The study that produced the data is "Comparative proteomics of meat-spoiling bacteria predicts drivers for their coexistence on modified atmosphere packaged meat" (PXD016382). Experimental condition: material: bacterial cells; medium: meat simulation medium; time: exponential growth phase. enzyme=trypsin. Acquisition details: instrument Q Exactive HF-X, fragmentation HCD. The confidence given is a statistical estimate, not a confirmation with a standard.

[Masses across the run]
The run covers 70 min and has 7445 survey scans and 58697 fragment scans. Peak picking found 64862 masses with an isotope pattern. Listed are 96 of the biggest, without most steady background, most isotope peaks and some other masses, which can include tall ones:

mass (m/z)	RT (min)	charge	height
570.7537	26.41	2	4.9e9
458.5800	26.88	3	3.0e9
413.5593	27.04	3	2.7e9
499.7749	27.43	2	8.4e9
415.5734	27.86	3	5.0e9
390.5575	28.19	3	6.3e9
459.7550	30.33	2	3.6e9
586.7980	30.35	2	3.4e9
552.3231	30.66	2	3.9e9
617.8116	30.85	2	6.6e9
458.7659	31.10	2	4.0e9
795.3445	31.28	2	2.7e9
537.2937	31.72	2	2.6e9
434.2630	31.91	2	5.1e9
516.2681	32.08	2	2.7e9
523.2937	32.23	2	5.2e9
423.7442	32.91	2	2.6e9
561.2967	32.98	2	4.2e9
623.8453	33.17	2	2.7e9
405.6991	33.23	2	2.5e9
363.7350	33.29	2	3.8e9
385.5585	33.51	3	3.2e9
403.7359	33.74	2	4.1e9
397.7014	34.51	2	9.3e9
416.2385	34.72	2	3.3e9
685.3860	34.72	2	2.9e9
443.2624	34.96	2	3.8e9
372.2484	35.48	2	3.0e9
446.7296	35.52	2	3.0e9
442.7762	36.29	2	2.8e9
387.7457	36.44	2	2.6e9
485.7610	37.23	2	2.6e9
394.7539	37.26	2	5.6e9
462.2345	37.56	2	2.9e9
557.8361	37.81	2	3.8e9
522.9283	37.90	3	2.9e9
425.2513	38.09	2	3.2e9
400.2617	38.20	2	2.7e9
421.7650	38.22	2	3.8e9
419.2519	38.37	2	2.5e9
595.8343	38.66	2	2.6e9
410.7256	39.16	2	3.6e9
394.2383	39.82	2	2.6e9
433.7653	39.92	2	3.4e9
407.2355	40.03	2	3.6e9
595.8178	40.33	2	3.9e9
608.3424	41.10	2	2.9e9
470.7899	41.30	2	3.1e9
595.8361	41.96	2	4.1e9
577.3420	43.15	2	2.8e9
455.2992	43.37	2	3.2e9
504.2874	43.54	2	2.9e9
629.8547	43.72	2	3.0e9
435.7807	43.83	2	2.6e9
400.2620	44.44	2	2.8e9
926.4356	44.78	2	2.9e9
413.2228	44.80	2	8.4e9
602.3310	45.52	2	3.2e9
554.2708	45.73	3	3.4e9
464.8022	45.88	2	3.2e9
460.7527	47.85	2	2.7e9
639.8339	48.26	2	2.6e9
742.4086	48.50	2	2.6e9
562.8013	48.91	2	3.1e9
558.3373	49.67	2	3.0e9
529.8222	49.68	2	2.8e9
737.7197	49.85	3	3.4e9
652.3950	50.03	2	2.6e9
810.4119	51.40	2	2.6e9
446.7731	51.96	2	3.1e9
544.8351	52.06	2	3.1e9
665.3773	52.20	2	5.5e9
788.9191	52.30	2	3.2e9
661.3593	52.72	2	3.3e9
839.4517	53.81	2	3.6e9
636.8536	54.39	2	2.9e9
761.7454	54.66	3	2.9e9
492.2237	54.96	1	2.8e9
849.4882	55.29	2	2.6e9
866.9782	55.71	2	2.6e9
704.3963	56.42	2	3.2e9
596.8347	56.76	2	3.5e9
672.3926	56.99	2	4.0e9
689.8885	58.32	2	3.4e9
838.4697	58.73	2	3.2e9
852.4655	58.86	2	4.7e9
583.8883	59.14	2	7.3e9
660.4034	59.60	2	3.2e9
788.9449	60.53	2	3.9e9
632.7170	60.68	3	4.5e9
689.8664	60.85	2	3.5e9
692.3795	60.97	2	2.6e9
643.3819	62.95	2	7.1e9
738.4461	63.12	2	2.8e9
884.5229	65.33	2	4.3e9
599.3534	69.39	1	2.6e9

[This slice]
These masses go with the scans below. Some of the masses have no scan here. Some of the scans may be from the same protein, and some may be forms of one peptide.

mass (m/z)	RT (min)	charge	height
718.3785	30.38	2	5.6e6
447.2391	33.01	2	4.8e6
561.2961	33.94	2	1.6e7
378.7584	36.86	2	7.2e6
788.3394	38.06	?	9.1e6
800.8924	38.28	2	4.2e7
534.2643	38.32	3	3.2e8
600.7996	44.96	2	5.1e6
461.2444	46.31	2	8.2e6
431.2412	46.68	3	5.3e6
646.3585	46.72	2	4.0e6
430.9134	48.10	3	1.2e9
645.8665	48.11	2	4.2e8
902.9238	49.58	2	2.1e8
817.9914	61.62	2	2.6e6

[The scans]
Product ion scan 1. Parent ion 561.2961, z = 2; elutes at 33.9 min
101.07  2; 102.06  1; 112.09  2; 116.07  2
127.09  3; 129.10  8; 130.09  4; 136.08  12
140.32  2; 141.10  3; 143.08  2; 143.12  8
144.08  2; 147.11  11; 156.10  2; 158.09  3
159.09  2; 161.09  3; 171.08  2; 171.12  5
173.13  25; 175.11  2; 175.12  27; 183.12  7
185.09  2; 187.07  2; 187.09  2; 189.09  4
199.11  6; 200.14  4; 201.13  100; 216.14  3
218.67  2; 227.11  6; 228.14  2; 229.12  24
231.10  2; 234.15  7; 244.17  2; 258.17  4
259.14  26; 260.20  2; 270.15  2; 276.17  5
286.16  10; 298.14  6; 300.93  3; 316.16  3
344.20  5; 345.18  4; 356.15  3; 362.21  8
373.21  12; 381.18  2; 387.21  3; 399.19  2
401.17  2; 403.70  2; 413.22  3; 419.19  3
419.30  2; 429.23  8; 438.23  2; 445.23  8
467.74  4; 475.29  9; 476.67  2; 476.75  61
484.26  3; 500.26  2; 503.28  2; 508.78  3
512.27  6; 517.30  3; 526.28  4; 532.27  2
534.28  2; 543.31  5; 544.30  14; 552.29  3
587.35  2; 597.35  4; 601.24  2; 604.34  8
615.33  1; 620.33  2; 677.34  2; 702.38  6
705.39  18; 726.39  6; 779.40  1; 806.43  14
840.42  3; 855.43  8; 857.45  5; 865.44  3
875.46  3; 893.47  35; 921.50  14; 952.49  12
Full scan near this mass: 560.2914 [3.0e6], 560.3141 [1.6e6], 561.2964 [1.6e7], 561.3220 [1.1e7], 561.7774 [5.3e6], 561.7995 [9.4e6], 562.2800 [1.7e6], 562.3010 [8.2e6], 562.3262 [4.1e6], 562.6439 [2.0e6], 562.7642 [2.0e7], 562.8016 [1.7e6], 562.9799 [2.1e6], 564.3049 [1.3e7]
Peaks accounted for: 147.11 (y(1)), 234.15 (y(2)), 362.21 (y(3)), 475.29 (y(4)), 604.34 (y(5)), 705.39 (y(6)), 806.43 (y(7)), 893.47 (y(8)), 229.12 (b(2)), 316.16 (b(3)), 129.10 (y(1)-18), 130.09 (y(1)-17), 216.14 (y(2)-18), 344.20 (y(3)-18), 345.18 (y(3)-17), 875.46 (y(8)-18), 438.23 (y(8)-18^2+), 298.14 (b(3)-18), 399.19 (b(4)-18), 201.13 (a(2)), 552.29 (precursor-18^2+), 101.07 (Imm-Q), 102.06 (Imm-E)
Putative peptide: DLSTTEIQSK - 99%
Source protein: Large ribosomal subunit protein uL29 (rpmC, A0A1D2L5H8)

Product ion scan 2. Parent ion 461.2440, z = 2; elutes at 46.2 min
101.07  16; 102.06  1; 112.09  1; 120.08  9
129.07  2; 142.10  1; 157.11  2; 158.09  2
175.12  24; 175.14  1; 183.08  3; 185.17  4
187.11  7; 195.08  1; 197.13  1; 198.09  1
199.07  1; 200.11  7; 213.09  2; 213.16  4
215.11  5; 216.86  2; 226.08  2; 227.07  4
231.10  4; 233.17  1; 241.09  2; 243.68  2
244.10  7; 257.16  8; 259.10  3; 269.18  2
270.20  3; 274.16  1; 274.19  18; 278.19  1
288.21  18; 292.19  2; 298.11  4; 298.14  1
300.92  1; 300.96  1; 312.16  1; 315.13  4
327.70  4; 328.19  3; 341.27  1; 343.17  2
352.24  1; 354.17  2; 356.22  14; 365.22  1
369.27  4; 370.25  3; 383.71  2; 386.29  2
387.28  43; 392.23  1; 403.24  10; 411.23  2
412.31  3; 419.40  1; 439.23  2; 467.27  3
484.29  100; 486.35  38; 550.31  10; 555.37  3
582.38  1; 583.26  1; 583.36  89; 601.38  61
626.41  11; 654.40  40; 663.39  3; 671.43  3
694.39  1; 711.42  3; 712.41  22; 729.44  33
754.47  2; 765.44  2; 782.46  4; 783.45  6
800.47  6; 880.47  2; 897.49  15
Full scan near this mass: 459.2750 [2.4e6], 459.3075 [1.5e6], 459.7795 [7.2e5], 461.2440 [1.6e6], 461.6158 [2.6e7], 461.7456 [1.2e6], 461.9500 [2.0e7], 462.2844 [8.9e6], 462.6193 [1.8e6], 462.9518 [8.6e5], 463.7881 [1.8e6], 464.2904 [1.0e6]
Peaks accounted for: 175.12 (y(1)), 288.21 (y(2)), 403.24 (y(3)), 550.31 (y(4)), 663.39 (y(5)), 259.10 (b(2)), 157.11 (y(1)-18), 158.09 (y(1)-17), 270.20 (y(2)-18), 241.09 (b(2)-18), 354.17 (b(3)-18), 102.06 (a(1)), 231.10 (a(2)), 112.09 (Imm-R-17), 120.08 (Imm-F)
Putative peptide: EELFN(+0.98)LR - 80%
Source protein: Large ribosomal subunit protein uL29 (rpmC, A0A1D2L5H8), if the peptide is right

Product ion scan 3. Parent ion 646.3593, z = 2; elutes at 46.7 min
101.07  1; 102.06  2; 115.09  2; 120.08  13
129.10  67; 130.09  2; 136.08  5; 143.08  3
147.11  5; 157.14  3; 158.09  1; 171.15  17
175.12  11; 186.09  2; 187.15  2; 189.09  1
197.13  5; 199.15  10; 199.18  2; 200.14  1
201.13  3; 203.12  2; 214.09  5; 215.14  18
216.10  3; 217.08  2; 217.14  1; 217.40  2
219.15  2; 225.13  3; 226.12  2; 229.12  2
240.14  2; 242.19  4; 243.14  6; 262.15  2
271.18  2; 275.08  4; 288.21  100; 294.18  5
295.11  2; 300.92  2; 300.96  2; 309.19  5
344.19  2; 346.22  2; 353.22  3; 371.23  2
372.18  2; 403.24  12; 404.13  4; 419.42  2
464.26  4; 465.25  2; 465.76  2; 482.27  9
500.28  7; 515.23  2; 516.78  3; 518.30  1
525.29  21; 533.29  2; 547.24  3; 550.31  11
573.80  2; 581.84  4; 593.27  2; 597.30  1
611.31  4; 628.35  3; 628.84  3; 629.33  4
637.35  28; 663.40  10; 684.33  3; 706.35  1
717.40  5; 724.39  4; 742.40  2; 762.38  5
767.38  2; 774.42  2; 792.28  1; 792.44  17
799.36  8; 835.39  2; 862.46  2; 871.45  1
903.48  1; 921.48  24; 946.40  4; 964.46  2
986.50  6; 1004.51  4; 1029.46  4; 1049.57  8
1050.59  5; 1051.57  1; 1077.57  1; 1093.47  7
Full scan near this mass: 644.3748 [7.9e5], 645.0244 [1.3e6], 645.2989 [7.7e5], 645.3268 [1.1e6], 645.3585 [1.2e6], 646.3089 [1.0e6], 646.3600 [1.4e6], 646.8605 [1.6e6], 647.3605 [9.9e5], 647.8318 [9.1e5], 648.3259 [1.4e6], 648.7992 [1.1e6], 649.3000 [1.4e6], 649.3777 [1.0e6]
Peaks accounted for: 175.12 (y(1)), 288.21 (y(2)), 403.24 (y(3)), 550.31 (y(4)), 663.40 (y(5)), 792.44 (y(6)), 921.48 (y(7)), 1049.57 (y(8)), 525.29 (y(8)^2+), 581.84 (y(9)^2+), 243.14 (b(2)), 371.23 (b(3)), 500.28 (b(4)), 629.33 (b(5)), 742.40 (b(6)), 1004.51 (b(8)), 158.09 (y(1)-17), 271.18 (y(2)-17), 533.29 (y(4)-17), 774.42 (y(6)-18), 903.48 (y(7)-18), 516.78 (y(8)-17^2+), 225.13 (b(2)-18), 353.22 (b(3)-18), 482.27 (b(4)-18), 611.31 (b(5)-18), 724.39 (b(6)-18), 986.50 (b(8)-18), 102.06 (a(1)), 215.14 (a(2)), 637.35 (precursor-18^2+), 201.13 (internal-N(+0.98)L-28), 229.12 (internal-N(+0.98)L), 242.19 (internal-LK), 372.18 (internal-EEL), 120.08 (Imm-F)
Putative peptide: ELKEELFN(+0.98)LR - 99%
Source protein: Large ribosomal subunit protein uL29 (rpmC, A0A1D2L5H8)

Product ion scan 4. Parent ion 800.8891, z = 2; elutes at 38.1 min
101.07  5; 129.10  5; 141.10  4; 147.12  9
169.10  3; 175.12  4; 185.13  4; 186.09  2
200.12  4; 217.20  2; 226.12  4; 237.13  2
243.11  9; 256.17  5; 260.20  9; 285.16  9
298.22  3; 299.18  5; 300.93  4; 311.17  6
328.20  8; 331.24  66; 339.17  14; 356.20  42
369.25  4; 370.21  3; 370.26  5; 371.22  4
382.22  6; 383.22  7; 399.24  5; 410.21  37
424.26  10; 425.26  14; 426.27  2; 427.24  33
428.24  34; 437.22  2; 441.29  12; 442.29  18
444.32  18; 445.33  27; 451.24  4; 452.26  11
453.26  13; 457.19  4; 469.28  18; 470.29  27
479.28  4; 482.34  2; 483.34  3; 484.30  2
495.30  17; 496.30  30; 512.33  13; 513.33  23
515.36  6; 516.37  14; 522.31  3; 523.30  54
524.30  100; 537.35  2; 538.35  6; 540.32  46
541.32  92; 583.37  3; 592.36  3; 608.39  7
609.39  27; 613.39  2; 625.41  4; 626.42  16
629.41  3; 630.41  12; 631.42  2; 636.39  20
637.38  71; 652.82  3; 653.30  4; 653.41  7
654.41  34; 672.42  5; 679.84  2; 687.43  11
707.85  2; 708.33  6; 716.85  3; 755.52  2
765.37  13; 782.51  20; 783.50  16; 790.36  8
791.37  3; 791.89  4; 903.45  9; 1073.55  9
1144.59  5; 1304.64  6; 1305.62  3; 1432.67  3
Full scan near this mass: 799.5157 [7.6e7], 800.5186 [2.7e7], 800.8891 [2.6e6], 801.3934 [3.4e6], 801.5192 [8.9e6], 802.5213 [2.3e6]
Peaks accounted for: 175.12 (y(1)), 451.24 (y(3)), 653.30 (y(5)), 790.36 (y(6)), 903.45 (y(7)), 1073.55 (y(9)), 1144.59 (y(10)), 1304.64 (y(11)), 652.82 (y(11)^2+), 716.85 (y(12)^2+), 765.37 (y(13)^2+), 169.10 (b(2)), 457.19 (b(4)), 707.85 (y(12)-18^2+), 708.33 (y(12)-17^2+), 141.10 (a(2)), 791.89 (precursor-18^2+), 101.07 (Imm-Q)
Putative peptide: APQC(+57.02)AGIIHSDFER - 90%
Source protein: Ribosome-binding ATPase YchF (engD, A0A1D2KFK5)

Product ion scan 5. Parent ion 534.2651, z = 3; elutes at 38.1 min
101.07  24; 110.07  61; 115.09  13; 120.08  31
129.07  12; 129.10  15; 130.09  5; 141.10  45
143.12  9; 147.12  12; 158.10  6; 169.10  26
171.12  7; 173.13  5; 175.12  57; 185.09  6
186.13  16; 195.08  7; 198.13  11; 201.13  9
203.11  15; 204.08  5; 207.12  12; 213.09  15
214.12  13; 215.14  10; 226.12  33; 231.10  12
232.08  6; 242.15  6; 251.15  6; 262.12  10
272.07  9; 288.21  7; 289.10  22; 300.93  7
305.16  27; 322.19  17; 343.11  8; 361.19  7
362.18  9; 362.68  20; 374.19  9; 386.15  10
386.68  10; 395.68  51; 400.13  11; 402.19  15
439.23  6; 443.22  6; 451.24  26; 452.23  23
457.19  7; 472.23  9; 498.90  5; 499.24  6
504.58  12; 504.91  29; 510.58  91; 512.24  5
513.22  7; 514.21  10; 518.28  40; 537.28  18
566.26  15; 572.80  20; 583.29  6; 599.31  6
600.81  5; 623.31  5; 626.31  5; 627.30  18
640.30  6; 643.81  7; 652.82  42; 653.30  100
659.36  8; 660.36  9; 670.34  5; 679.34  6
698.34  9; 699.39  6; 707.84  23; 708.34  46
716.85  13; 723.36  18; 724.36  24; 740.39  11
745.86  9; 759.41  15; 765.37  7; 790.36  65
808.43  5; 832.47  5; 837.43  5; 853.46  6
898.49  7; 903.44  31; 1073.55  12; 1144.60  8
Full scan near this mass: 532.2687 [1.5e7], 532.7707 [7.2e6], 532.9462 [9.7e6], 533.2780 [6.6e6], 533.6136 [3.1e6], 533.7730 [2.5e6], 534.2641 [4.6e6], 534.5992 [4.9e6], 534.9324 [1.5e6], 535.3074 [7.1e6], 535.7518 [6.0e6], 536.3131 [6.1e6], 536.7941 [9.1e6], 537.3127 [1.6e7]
The same neutral mass as scan 4, in a different charge state and at about the same time. The peaks in common include that scan's y(5), y(6), y(7), y(9), y(10), y(11)^2+, y(12)^2+ and y(13)^2+.
Peaks accounted for: 175.12 (y(1)), 451.24 (y(3)), 226.12 (y(3)^2+), 566.26 (y(4)), 653.30 (y(5)), 790.36 (y(6)), 395.68 (y(6)^2+), 903.44 (y(7)), 452.23 (y(7)^2+), 1073.55 (y(9)), 537.28 (y(9)^2+), 1144.60 (y(10)), 572.80 (y(10)^2+), 652.82 (y(11)^2+), 716.85 (y(12)^2+), 765.37 (y(13)^2+), 510.58 (y(13)^3+), 169.10 (b(2)), 457.19 (b(4)), 698.34 (b(7)), 158.10 (y(1)-17), 386.68 (y(6)-18^2+), 443.22 (y(7)-18^2+), 643.81 (y(11)-18^2+), 707.84 (y(12)-18^2+), 708.34 (y(12)-17^2+), 141.10 (a(2)), 670.34 (a(7)), 242.15 (internal-AGI), 289.10 (internal-C(+57.02)AG), 386.15 (internal-PQC(+57.02)), 402.19 (internal-C(+57.02)AGI), 514.21 (internal-PQC(+57.02)AG), 627.30 (internal-PQC(+57.02)AGI), 101.07 (Imm-Q), 110.07 (Imm-H), 120.08 (Imm-F)
Putative peptide: APQC(+57.02)AGIIHSDFER - 98%
Source protein: Ribosome-binding ATPase YchF (engD, A0A1D2KFK5)

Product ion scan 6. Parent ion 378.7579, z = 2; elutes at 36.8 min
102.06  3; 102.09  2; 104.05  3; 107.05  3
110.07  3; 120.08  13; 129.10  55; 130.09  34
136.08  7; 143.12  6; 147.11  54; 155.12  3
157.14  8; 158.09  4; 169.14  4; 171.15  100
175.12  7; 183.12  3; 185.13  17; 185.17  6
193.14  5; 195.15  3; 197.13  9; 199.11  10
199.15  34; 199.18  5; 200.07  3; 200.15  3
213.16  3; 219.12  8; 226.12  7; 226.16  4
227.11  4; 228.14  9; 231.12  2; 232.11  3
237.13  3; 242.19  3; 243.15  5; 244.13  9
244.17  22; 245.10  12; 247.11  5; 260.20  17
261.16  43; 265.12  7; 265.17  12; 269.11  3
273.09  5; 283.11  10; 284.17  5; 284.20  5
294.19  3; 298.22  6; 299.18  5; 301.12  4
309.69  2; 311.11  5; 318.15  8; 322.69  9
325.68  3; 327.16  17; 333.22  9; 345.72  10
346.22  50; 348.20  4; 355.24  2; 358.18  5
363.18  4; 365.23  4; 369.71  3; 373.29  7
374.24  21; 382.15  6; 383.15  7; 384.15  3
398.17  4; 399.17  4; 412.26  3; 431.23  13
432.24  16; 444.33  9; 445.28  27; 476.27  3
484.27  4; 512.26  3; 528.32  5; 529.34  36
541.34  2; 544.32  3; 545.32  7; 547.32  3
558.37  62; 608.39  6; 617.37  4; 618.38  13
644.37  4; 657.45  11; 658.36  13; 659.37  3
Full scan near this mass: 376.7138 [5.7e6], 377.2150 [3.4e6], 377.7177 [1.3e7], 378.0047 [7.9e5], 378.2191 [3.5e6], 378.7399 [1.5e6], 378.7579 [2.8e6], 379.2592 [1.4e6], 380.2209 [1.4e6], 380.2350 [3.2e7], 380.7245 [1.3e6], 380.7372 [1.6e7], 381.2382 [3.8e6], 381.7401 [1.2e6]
Peaks accounted for: 147.11 (y(1)), 261.16 (y(2)), 374.24 (y(3)), 558.37 (y(5)), 199.15 (b(2)), 129.10 (y(1)-18), 130.09 (y(1)-17), 243.15 (y(2)-18), 244.13 (y(2)-17), 541.34 (y(5)-17), 171.15 (a(2)), 298.22 (internal-IAI), 299.18 (internal-AIN), 412.26 (internal-IAIN)
Putative peptide: VVIAINK - 75%; or VVLAINK - 20%
Leucine and isoleucine cannot be told apart here.
Source protein: Cell division protein DivIB (divIB, A0A1D2KPT4)

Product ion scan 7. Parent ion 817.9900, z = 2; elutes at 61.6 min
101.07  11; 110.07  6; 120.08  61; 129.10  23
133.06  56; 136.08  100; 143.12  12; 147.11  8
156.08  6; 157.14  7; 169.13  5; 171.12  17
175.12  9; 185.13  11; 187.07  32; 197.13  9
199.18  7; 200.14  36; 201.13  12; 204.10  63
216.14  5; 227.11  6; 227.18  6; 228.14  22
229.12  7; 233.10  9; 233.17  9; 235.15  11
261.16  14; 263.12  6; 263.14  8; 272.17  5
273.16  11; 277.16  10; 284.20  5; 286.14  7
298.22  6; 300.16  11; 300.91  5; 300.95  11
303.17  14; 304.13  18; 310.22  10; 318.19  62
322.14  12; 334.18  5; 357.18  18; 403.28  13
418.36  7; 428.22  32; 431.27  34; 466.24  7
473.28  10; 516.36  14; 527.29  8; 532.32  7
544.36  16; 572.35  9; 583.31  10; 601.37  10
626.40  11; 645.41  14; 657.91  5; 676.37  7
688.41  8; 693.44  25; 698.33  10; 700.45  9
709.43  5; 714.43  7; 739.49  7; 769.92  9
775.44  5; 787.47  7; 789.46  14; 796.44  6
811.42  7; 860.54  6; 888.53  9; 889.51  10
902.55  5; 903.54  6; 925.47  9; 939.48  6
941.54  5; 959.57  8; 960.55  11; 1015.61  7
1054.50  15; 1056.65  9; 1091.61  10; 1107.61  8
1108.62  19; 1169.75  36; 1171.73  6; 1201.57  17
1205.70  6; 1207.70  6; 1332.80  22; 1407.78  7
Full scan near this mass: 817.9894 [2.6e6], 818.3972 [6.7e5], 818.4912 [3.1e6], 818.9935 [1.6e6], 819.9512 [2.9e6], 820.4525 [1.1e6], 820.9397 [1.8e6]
Peaks accounted for: 133.06 (y(1)), 204.10 (y(2)), 303.17 (y(3)), 466.24 (y(4)), 775.44 (y(7)), 903.54 (y(8)), 171.12 (b(2)), 318.19 (b(3)), 431.27 (b(4)), 544.36 (b(5)), 645.41 (b(6)), 860.54 (b(8)), 1056.65 (b(10)), 1169.75 (b(11)), 1332.80 (b(12)), 187.07 (y(2)-17), 286.14 (y(3)-17), 714.43 (b(7)-18), 657.91 (b(12)-18^2+), 143.12 (a(2)), 403.28 (a(4)), 516.36 (a(5)), 169.13 (internal-PV-28), 197.13 (internal-PV), 199.18 (internal-LL-28), 216.14 (internal-SK), 227.18 (internal-LL), 233.17 (internal-LF-28), 235.15 (internal-YV-28), 261.16 (internal-LF), 263.14 (internal-YV), 277.16 (internal-LY), 310.22 (internal-PVL), 334.18 (internal-YVA), 473.28 (internal-PVLY), 572.35 (internal-PVLYV), 120.08 (Imm-F), 136.08 (Imm-Y)
Putative peptide: GLFLLTSKPVLYVAN - 99%
Source protein: Ribosome-binding ATPase YchF (engD, A0A1D2KFK5)

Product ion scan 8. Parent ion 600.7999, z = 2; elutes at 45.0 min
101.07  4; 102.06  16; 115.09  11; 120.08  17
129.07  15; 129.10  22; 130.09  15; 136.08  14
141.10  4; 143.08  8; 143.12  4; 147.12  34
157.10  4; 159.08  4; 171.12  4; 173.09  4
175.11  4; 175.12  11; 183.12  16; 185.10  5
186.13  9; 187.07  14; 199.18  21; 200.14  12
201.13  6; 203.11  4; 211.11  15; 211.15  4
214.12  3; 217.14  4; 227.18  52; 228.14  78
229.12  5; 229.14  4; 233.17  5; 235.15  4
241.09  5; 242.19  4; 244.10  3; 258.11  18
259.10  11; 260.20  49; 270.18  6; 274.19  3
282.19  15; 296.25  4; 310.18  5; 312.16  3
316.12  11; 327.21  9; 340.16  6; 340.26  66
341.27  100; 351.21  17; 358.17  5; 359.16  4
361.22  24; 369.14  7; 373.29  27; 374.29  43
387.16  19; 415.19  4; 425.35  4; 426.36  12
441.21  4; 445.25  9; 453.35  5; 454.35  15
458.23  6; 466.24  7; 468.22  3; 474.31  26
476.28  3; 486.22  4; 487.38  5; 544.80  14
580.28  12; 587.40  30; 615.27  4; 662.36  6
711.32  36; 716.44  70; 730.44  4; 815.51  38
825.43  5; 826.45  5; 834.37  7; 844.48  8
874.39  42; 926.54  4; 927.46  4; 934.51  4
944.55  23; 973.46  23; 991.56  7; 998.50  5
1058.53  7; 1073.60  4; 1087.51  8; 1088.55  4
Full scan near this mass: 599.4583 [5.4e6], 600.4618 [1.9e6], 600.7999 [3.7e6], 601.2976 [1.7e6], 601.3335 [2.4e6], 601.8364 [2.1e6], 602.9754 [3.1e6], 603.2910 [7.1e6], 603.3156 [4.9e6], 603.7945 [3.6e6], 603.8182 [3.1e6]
Peaks accounted for: 147.12 (y(1)), 351.21 (y(3)), 466.24 (y(4)), 580.28 (y(5)), 711.32 (y(6)), 874.39 (y(7)), 973.46 (y(8)), 1087.51 (y(9)), 228.14 (b(2)), 327.21 (b(3)), 129.10 (y(1)-18), 130.09 (y(1)-17), 211.11 (b(2)-17), 310.18 (b(3)-17), 200.14 (a(2)), 120.08 (Imm-F), 136.08 (Imm-Y)
Putative peptide: LNVYMNDGFK - 99%
Source protein: Cell division protein DivIB (divIB, A0A1D2KPT4)

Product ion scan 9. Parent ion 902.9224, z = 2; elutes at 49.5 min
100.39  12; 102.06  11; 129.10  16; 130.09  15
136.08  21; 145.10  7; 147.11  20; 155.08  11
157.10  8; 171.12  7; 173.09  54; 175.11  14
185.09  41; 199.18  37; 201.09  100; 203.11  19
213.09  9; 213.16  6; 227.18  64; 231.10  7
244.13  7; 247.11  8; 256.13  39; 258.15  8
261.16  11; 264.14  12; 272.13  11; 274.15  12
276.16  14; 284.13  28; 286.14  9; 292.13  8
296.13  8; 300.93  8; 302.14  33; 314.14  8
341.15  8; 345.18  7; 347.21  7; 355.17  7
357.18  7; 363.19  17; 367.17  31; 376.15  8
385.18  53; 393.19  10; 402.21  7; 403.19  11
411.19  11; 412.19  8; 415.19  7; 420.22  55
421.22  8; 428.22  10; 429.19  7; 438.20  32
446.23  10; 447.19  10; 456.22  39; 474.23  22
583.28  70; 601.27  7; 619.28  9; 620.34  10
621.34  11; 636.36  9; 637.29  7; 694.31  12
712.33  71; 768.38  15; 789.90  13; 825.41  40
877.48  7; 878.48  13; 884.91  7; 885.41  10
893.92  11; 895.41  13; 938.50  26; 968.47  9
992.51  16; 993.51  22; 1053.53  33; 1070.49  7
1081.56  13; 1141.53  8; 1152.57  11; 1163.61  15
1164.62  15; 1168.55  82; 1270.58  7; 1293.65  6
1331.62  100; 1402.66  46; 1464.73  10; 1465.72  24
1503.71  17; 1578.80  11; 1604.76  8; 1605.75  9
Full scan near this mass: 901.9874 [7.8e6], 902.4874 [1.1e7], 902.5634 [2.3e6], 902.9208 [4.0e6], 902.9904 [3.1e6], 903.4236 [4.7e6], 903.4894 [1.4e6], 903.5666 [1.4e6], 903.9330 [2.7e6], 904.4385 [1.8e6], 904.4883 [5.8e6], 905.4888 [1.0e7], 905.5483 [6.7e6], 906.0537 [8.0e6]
Peaks accounted for: 147.11 (y(1)), 276.16 (y(2)), 363.19 (y(3)), 420.22 (y(4)), 583.28 (y(5)), 712.33 (y(6)), 825.41 (y(7)), 938.50 (y(8)), 1053.53 (y(9)), 1168.55 (y(10)), 1331.62 (y(11)), 1402.66 (y(12)), 1503.71 (y(13)), 1604.76 (y(14)), 201.09 (b(2)), 302.14 (b(3)), 403.19 (b(4)), 474.23 (b(5)), 637.29 (b(6)), 129.10 (y(1)-18), 130.09 (y(1)-17), 258.15 (y(2)-18), 345.18 (y(3)-18), 402.21 (y(4)-18), 694.31 (y(6)-18), 284.13 (b(3)-18), 385.18 (b(4)-18), 456.22 (b(5)-18), 619.28 (b(6)-18), 173.09 (a(2)), 274.15 (a(3)), 446.23 (a(5)), 893.92 (precursor-18^2+), 185.09 (internal-TT-18), 199.18 (internal-LI-28), 203.11 (internal-TT), 213.09 (internal-ET-18), 227.18 (internal-LI), 231.10 (internal-ET), 102.06 (Imm-E), 136.08 (Imm-Y)
Putative peptide: AETTAYDDLIEYGSEK - 99%
Source protein: Ribosome-binding ATPase YchF (engD, A0A1D2KFK5)

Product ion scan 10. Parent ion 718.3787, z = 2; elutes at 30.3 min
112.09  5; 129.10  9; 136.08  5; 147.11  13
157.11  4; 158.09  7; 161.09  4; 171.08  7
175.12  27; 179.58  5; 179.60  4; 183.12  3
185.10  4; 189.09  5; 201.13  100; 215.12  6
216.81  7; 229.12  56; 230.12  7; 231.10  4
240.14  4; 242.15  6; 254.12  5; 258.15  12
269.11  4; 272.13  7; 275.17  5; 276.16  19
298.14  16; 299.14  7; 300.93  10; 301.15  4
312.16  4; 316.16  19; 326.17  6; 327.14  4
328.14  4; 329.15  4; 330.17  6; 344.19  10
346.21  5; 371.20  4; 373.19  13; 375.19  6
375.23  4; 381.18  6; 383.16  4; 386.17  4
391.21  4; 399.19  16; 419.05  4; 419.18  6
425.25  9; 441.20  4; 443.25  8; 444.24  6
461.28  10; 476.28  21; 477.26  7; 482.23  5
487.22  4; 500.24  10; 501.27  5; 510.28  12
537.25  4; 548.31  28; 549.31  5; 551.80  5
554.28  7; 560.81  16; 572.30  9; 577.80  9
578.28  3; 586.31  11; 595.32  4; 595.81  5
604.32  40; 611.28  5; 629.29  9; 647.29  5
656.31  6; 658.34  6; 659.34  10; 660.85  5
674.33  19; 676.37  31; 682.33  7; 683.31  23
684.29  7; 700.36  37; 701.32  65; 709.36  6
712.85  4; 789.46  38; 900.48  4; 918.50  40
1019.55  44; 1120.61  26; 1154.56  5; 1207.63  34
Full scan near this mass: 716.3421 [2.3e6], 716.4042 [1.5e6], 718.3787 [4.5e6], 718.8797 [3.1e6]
Compared with scan 1, the neutral mass is about 314.17 Da heavier. Recurring here: that scan's b(2), b(3) and y(1). Shifted by that mass: scan 1's y(2) to 548.31 (y(4) here), y(3) to 676.37 (y(5) here), y(4) to 789.46 (y(6) here), y(5) to 918.50 (y(7) here), y(6) to 1019.55 (y(8) here).
Peaks accounted for: 147.11 (y(1)), 276.16 (y(2)), 461.28 (y(3)), 548.31 (y(4)), 676.37 (y(5)), 789.46 (y(6)), 918.50 (y(7)), 1019.55 (y(8)), 510.28 (y(8)^2+), 1120.61 (y(9)), 560.81 (y(9)^2+), 1207.63 (y(10)), 604.32 (y(10)^2+), 229.12 (b(2)), 316.16 (b(3)), 647.29 (b(6)), 129.10 (y(1)-18), 258.15 (y(2)-18), 659.34 (y(5)-17), 551.80 (y(9)-18^2+), 595.32 (y(10)-18^2+), 595.81 (y(10)-17^2+), 298.14 (b(3)-18), 399.19 (b(4)-18), 500.24 (b(5)-18), 629.29 (b(6)-18), 201.13 (a(2)), 161.09 (internal-ST-28), 171.08 (internal-ST-18), 189.09 (internal-ST), 231.10 (internal-TE), 242.15 (internal-IQ), 326.17 (internal-TEI-18), 344.19 (internal-TEI), 371.20 (internal-EIQ), 419.18 (internal-STTE)
Putative peptide: DLSTTEIQSK(+57.02)EK - 75%
Source protein: Large ribosomal subunit protein uL29 (rpmC, A0A1D2L5H8), if the peptide is right

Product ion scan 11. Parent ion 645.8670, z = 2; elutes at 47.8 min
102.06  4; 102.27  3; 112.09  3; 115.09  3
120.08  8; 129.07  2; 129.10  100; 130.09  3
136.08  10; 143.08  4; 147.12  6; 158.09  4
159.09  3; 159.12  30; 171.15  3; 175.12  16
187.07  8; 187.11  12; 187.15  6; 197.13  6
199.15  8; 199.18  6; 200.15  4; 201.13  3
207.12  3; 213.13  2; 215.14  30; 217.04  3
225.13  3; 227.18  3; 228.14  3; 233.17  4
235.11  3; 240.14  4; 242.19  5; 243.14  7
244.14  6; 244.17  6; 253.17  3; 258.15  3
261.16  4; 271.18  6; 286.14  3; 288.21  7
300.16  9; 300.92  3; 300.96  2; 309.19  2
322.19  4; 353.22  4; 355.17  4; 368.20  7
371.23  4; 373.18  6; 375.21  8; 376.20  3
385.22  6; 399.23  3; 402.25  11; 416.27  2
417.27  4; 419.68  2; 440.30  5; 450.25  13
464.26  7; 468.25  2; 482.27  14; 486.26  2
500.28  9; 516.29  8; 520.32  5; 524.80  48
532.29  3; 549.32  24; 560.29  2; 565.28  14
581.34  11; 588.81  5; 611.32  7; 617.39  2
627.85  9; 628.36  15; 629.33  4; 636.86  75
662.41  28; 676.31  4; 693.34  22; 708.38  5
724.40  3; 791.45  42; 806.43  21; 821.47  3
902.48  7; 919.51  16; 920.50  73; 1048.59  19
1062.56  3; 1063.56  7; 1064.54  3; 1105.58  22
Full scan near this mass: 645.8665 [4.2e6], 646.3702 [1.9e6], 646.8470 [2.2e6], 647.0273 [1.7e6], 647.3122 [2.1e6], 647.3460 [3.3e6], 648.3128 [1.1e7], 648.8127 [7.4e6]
Against scan 3, this peptide measures about 0.98 Da lighter. Recurring here: scan 3's b(2), b(3), b(4), y(1) and y(2). Shifted by that mass: scan 3's y(3) to 402.25, y(4) to 549.32, y(5) to 662.41, y(6) to 791.45, y(7) to 920.50.
Peaks accounted for: 175.12 (y(1)), 288.21 (y(2)), 402.25 (y(3)), 549.32 (y(4)), 662.41 (y(5)), 791.45 (y(6)), 920.50 (y(7)), 1048.59 (y(8)), 524.80 (y(8)^2+), 581.34 (y(9)^2+), 243.14 (b(2)), 371.23 (b(3)), 500.28 (b(4)), 158.09 (y(1)-17), 271.18 (y(2)-17), 385.22 (y(3)-17), 532.29 (y(4)-17), 902.48 (y(7)-18), 516.29 (y(8)-17^2+), 225.13 (b(2)-18), 353.22 (b(3)-18), 482.27 (b(4)-18), 724.40 (b(6)-18), 102.06 (a(1)), 215.14 (a(2)), 636.86 (precursor-18^2+), 228.14 (internal-NL), 233.17 (internal-LF-28), 240.14 (internal-KE-18), 242.19 (internal-LK), 258.15 (internal-KE), 261.16 (internal-LF), 375.21 (internal-LFN), 112.09 (Imm-R-17), 120.08 (Imm-F)
Putative peptide: ELKEELFNLR - 99%
Source protein: Large ribosomal subunit protein uL29 (rpmC, A0A1D2L5H8)

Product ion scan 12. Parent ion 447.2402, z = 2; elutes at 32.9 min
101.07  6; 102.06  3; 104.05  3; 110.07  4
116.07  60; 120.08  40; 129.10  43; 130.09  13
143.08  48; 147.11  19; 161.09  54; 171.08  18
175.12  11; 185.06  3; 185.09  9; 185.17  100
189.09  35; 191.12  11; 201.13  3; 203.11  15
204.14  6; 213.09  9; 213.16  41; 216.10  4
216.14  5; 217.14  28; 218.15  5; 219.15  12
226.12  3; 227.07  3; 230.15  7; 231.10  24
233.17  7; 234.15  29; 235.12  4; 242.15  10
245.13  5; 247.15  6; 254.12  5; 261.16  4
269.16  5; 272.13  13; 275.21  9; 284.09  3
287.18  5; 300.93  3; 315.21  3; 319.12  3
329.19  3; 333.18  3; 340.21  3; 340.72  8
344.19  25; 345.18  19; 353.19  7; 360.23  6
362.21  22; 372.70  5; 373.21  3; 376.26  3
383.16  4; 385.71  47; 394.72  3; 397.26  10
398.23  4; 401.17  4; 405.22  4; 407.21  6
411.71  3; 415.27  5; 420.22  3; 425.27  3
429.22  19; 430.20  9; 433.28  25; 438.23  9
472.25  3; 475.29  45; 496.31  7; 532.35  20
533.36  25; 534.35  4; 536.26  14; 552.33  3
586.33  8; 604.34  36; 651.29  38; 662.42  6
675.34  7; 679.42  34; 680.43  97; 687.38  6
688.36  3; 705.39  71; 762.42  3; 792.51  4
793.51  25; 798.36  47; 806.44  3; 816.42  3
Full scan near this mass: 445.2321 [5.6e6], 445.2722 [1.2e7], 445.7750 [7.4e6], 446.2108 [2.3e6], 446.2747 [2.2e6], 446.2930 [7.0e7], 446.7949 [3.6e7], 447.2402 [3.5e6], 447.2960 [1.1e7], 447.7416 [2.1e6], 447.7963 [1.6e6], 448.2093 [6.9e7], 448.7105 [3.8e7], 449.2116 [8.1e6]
Relative to scan 1, this peptide measures about 228.11 Da lighter. Recurring here: that scan's y(1), y(2), y(3), y(4), y(5), y(6) and y(7).
Peaks accounted for: 147.11 (y(1)), 234.15 (y(2)), 362.21 (y(3)), 475.29 (y(4)), 604.34 (y(5)), 705.39 (y(6)), 806.44 (y(7)), 189.09 (b(2)), 129.10 (y(1)-18), 130.09 (y(1)-17), 216.14 (y(2)-18), 344.19 (y(3)-18), 345.18 (y(3)-17), 586.33 (y(5)-18), 687.38 (y(6)-18), 688.36 (y(6)-17), 394.72 (y(7)-18^2+), 171.08 (b(2)-18), 272.13 (b(3)-18), 401.17 (b(4)-18), 161.09 (a(2)), 438.23 (precursor-18^2+), 329.19 (internal-IQS), 472.25 (internal-TEIQ), 101.07 (Imm-Q), 102.06 (Imm-E)
Putative peptide: STTEIQSK - 99%
Source protein: Large ribosomal subunit protein uL29 (rpmC, A0A1D2L5H8)

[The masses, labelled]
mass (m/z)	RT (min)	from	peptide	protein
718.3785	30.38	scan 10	DLSTTEIQSK(+57.02)EK (uncertain)	rpmC, if the peptide is right
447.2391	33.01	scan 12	STTEIQSK	rpmC
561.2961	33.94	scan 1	DLSTTEIQSK	rpmC
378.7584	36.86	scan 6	VVIAINK (I or L uncertain)	divIB
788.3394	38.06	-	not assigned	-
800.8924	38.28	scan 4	APQC(+57.02)AGIIHSDFER	engD
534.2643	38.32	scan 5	APQC(+57.02)AGIIHSDFER	engD
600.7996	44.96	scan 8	LNVYMNDGFK	divIB
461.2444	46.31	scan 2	EELFN(+0.98)LR (uncertain)	rpmC, if the peptide is right
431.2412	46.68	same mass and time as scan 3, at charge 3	ELKEELFN(+0.98)LR	rpmC
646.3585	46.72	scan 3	ELKEELFN(+0.98)LR	rpmC
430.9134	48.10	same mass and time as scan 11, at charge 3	ELKEELFNLR	rpmC
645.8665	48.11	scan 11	ELKEELFNLR	rpmC
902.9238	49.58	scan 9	AETTAYDDLIEYGSEK	engD
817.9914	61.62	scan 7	GLFLLTSKPVLYVAN	engD

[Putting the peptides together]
- Scans 1, 3, 11 and 12: 3 peptides of Large ribosomal subunit protein uL29 (rpmC, A0A1D2L5H8). These scans cover residues 8-17 and 20-29 of its 63 residues. Scans 2 and 10 may belong here too.
- Scans 4, 5, 7 and 9: 3 peptides of Ribosome-binding ATPase YchF (engD, A0A1D2KFK5). These scans cover residues 193-207, 304-317 and 322-337 of its 366 residues.
- Scans 6 and 8: 2 peptides of Cell division protein DivIB (divIB, A0A1D2KPT4). These scans cover residues 201-217 of its 264 residues.